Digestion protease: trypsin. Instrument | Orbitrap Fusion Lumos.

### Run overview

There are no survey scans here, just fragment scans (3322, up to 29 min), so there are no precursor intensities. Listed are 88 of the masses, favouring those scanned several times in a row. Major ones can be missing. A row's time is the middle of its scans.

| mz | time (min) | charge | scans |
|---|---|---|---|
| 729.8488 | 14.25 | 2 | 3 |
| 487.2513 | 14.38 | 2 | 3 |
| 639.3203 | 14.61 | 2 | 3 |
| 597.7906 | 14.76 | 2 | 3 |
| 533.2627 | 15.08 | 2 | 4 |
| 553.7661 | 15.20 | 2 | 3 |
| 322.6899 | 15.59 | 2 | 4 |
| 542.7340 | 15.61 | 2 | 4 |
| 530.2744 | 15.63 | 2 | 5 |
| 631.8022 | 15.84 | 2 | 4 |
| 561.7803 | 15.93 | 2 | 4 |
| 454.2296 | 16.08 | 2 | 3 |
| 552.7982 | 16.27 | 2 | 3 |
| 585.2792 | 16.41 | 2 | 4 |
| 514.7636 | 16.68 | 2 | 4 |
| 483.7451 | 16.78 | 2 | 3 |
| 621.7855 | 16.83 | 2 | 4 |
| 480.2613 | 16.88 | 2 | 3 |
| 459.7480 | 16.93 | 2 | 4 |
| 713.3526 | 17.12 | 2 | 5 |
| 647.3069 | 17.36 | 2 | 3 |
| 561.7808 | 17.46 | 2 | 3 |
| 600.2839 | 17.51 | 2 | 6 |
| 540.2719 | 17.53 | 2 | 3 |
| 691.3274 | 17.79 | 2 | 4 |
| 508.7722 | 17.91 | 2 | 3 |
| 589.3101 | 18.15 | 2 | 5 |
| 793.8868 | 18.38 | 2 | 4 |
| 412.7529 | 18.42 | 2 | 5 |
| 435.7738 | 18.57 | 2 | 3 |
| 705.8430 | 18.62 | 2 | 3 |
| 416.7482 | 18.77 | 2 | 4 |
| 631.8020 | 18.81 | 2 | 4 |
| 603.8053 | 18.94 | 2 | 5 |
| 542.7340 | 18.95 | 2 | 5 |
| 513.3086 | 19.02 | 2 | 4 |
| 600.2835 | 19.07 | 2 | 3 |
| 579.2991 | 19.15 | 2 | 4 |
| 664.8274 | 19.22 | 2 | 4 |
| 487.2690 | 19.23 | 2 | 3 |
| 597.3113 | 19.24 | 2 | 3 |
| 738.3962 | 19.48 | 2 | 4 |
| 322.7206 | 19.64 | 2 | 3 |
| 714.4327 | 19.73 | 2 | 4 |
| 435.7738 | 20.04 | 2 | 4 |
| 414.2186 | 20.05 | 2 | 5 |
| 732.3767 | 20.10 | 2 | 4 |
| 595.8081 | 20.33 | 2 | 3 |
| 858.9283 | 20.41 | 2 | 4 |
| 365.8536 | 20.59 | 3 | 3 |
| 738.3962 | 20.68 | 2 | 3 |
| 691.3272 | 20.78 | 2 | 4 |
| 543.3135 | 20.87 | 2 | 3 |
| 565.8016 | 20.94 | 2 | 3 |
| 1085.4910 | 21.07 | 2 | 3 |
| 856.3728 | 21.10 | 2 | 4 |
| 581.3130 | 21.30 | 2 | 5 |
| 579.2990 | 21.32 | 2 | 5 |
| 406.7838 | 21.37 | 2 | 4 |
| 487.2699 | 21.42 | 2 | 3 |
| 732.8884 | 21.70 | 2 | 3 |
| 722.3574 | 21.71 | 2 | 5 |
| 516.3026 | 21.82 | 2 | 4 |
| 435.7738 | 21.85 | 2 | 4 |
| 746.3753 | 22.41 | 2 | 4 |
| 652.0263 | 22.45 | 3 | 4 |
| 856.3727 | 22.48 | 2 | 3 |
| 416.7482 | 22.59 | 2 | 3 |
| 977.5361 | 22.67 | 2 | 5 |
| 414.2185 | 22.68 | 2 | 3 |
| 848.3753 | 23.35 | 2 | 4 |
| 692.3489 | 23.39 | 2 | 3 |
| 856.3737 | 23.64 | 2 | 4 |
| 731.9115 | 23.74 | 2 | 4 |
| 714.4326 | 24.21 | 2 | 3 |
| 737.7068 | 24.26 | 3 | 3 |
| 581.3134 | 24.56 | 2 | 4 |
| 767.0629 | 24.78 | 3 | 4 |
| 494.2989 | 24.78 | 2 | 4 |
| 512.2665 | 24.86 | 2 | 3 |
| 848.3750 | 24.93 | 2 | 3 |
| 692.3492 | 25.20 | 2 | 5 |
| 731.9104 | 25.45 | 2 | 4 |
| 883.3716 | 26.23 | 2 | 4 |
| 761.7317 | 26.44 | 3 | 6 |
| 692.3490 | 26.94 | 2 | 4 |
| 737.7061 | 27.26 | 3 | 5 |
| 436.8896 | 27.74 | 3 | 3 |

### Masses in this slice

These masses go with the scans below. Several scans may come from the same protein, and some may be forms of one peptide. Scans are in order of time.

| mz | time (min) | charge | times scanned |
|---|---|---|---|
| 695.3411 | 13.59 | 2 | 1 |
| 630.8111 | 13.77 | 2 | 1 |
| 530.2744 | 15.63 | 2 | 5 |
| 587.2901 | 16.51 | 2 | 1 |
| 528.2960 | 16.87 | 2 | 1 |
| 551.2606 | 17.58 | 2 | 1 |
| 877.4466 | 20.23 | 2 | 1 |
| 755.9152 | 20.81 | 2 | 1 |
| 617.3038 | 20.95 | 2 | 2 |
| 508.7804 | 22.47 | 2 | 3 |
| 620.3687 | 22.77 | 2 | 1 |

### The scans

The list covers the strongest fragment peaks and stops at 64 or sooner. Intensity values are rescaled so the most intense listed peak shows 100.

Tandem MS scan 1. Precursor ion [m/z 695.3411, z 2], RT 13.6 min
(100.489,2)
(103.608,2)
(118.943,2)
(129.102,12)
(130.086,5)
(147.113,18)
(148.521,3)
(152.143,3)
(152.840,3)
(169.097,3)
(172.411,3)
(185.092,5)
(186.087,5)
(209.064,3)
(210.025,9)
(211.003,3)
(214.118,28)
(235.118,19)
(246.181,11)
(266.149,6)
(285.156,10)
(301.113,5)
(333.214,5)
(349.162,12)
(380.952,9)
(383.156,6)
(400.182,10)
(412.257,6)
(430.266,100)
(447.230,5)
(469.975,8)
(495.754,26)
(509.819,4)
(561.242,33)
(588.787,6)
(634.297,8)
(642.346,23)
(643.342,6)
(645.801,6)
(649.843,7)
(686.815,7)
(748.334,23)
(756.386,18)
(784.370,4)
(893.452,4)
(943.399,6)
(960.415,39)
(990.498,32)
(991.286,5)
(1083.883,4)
Assignments:
- y1 +K, 147.113
- y2 +V, 246.181
- y3 +S, 333.214
- y4 +P, 430.266
- y6 +PD, 642.346
- y7 +N, 756.386
- y8 +H, 893.452
- y8^2, 447.230
- y9 +P, 990.498
- y9^2, 495.754
- y11^2 +AD, 588.787
- y12^2 +N, 645.801
- b2 +VN, 214.118
- b3 +A, 285.156
- b4 +D, 400.182
- b6 +PH, 634.297
- b7 +N, 748.334
- b9 +PD, 960.415
- y1-H2O, 129.102
- y1-NH3, 130.086
- y4-H2O, 412.257
- b4-NH3, 383.156
- b9-NH3, 943.399
- int. PS, 185.092
- int. NA, 186.087
- int. PH, 235.118
- int. NAD, 301.113
- int. PHN, 349.162
- int. PHNPD, 561.242
ID: VNADPHNPDPSVK (0.99)

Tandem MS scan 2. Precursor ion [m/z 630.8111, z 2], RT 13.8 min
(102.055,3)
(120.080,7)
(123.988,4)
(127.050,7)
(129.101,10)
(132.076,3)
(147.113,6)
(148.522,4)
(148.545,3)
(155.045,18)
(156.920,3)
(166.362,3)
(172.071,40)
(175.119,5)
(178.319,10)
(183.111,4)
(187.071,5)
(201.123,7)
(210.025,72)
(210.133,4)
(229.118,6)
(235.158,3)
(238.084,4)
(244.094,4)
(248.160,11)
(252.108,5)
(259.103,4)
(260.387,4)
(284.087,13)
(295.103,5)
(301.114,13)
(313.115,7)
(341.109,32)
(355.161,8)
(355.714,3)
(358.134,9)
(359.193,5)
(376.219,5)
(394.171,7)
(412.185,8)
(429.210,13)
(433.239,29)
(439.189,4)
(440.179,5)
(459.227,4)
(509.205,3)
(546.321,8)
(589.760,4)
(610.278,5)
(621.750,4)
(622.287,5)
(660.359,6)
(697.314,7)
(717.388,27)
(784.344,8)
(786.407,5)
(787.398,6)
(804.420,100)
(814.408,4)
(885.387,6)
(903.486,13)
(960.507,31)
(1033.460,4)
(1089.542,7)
Assignments:
- y1 +K, 147.113
- y2 +T, 248.160
- y3 +Q, 376.219
- y4 +G, 433.239
- y5 +I, 546.321
- y6 +N, 660.359
- y7 +G, 717.388
- y7^2, 359.193
- y8 +S, 804.420
- y9 +V, 903.486
- y10 +G, 960.507
- y11 +E, 1089.542
- b2 +GN, 172.071
- b3 +E, 301.114
- b4 +G, 358.134
- y1-H2O, 129.101
- y8-H2O, 786.407
- y8-NH3, 787.398
- b2-NH3, 155.045
- b3-NH3, 284.087
- b4-NH3, 341.109
- b5-H2O, 439.189
- b5-NH3, 440.179
- p-NH3^2, 622.287
- int. EG, 187.071
- int. NE, 244.094
- int. SGN, 259.103
- E immonium, 102.055
ID: GNEGVSGNIGQTK (0.99)

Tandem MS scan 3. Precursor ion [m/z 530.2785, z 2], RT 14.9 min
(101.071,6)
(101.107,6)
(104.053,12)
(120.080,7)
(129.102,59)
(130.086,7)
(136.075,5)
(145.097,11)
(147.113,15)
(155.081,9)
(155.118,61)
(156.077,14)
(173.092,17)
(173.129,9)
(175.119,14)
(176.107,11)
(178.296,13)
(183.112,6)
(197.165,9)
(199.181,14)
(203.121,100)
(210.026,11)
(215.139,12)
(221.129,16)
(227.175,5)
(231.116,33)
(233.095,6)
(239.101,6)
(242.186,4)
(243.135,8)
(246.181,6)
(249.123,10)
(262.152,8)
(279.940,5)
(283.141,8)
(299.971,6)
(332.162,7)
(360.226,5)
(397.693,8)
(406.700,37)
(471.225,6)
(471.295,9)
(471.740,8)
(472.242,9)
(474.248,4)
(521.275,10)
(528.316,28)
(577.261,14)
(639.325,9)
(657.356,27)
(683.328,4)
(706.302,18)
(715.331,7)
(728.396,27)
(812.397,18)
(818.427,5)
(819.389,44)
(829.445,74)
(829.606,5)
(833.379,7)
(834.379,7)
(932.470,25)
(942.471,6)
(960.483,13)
Assignments:
- y1 +K, 147.113
- y2 +V, 246.181
- y4 +PQ, 471.295
- y5 +G, 528.316
- y6 +E, 657.356
- y7 +A, 728.396
- y8 +T, 829.445
- y9 +M, 960.483
- b2 +VM, 231.116
- b3 +T, 332.162
- y1-H2O, 129.102
- y1-NH3, 130.086
- y9-H2O, 942.471
- y9-H2O^2, 471.740
- a2, 203.121
- p-H2O^2, 521.275
- int. GPQ, 283.141
- Q immonium, 101.071
- K immonium, 101.107
- M immonium, 104.053
- y9-H2O^2 13C, 472.242
ID: VMTAEGPQVK (0.99)

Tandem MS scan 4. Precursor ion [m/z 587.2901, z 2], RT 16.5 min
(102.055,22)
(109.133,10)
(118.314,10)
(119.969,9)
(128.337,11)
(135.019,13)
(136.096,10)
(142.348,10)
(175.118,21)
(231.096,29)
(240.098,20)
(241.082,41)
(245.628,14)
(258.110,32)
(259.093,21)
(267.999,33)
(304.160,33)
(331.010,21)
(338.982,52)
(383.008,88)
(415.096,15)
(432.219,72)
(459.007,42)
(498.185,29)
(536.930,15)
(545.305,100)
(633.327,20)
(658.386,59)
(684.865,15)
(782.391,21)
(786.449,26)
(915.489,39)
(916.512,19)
Assignments:
- y1 +R, 175.118
- y2 +E, 304.160
- y3 +Q, 432.219
- y4 +L, 545.305
- y5 +L, 658.386
- y6 +Q, 786.449
- y7 +E, 915.489
- b2 +EE, 259.093
- b2-H2O, 241.082
- b4-H2O, 498.185
- a1, 102.055
- a2, 231.096
- int. EQ-H2O, 240.098
- int. EQ, 258.110
ID: EEEQLLQER (0.99)

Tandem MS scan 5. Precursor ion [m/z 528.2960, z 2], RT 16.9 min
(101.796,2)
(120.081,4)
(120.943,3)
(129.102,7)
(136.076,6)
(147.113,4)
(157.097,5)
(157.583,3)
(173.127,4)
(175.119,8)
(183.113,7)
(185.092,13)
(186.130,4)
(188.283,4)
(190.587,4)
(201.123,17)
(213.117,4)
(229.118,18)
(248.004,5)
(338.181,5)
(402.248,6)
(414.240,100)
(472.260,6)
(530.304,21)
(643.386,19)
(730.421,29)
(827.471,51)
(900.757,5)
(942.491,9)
Assignments:
- y1 +R, 175.119
- y5, 530.304
- y6 +I, 643.386
- y7 +S, 730.421
- y8 +P, 827.471
- y8^2, 414.240
- y9 +D, 942.491
- b2 +LD, 229.118
- a2, 201.123
- int. PS-CO, 157.097
- int. PS, 185.092
ID: LDPSILANGR (0.99)

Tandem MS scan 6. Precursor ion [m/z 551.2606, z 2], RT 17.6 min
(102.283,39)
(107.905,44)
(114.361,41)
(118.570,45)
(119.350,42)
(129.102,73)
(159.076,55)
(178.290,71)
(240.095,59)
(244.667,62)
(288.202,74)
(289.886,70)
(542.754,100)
Assignments: nothing assigned
ID: unknown

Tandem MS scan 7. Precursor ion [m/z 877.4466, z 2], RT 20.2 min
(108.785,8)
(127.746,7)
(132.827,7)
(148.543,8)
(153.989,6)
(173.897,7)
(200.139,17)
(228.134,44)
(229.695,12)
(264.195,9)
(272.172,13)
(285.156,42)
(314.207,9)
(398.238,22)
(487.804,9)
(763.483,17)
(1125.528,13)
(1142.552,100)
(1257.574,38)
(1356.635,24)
Assignments:
- y2 +PR, 272.172
- y11, 1142.552
- y12 +D, 1257.574
- y13 +V, 1356.635
- b2 +NL, 228.134
- b3 +G, 285.156
- b4 +L, 398.238
- y11-NH3, 1125.528
- a2, 200.139
ID: NLGLVDPNSTSGNNVPR (0.90)

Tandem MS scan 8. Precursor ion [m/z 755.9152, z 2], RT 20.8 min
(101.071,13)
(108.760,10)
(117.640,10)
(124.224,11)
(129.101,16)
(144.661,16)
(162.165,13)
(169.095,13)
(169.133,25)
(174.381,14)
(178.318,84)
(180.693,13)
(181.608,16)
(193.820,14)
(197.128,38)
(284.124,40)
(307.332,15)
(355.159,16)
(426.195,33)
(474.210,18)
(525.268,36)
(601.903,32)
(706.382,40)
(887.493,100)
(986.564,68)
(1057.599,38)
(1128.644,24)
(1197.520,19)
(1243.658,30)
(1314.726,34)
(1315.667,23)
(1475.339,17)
Assignments:
- y9, 887.493
- y10 +V, 986.564
- y11 +A, 1057.599
- y12 +A, 1128.644
- y13 +D, 1243.658
- y15^2 +PA, 706.382
- b2 +VP, 197.128
- b6, 525.268
- a2, 169.133
- int. PA, 169.095
- int. PAD, 284.124
- int. PADA, 355.159
ID: VPADAAVTSTVGIGPR (0.90)

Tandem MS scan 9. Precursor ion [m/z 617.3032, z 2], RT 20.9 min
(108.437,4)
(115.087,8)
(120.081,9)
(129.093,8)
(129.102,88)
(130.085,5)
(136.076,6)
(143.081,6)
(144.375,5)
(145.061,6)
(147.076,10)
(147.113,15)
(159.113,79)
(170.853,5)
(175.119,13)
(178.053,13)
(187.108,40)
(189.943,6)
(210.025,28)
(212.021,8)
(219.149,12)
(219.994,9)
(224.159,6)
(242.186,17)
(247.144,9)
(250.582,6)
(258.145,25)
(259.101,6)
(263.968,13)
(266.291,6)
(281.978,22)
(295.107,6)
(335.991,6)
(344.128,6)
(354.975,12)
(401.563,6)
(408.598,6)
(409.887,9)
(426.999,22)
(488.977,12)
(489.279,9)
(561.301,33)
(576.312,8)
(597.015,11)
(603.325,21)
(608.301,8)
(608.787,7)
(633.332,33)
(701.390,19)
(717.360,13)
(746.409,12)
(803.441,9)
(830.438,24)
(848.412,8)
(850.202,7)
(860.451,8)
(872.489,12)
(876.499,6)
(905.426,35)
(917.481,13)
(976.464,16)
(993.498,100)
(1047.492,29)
Assignments:
- y1 +K, 147.113
- y5, 603.325
- y6 +N, 717.360
- y7 +M, 848.412
- y8 +G, 905.426
- y9 +A, 976.464
- y10 +A, 1047.492
- b2 +SV, 187.108
- b3 +A, 258.145
- y1-H2O, 129.102
- y1-NH3, 130.085
- y2-H2O, 242.186
- a2, 159.113
- p-H2O^2, 608.301
- p-NH3^2, 608.787
- int. PMD, 344.128
ID: SVAAGMNPMDLK (0.99)

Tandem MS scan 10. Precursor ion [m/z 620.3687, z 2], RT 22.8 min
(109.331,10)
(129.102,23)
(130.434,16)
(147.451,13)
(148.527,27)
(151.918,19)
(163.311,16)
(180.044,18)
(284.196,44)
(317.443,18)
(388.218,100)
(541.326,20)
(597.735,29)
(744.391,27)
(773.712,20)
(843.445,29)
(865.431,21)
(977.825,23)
Assignments:
- y4, 388.218
- y8, 744.391
- y9 +V, 843.445
- b3 +GLI, 284.196
- y1-H2O, 129.102
ID: GLILVEGAVPGSK (0.90)

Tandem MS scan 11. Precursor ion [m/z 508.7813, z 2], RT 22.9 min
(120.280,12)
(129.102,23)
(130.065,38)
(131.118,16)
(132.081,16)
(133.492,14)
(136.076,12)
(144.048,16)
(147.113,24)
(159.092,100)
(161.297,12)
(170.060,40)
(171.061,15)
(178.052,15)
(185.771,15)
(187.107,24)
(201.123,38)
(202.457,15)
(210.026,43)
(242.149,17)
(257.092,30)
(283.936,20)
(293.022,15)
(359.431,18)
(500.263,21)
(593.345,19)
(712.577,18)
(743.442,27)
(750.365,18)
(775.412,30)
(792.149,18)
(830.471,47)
Assignments: nothing assigned
ID: no confident match

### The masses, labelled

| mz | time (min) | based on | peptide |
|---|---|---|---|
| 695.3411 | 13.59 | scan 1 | VNADPHNPDPSVK |
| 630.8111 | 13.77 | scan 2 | GNEGVSGNIGQTK |
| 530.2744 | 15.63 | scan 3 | VMTAEGPQVK |
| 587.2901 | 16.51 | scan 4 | EEEQLLQER |
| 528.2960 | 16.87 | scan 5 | LDPSILANGR |
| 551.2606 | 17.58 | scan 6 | unknown |
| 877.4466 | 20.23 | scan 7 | NLGLVDPNSTSGNNVPR |
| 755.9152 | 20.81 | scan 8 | VPADAAVTSTVGIGPR |
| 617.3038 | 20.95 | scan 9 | SVAAGMNPMDLK |
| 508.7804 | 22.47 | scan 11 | unknown |
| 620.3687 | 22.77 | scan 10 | GLILVEGAVPGSK |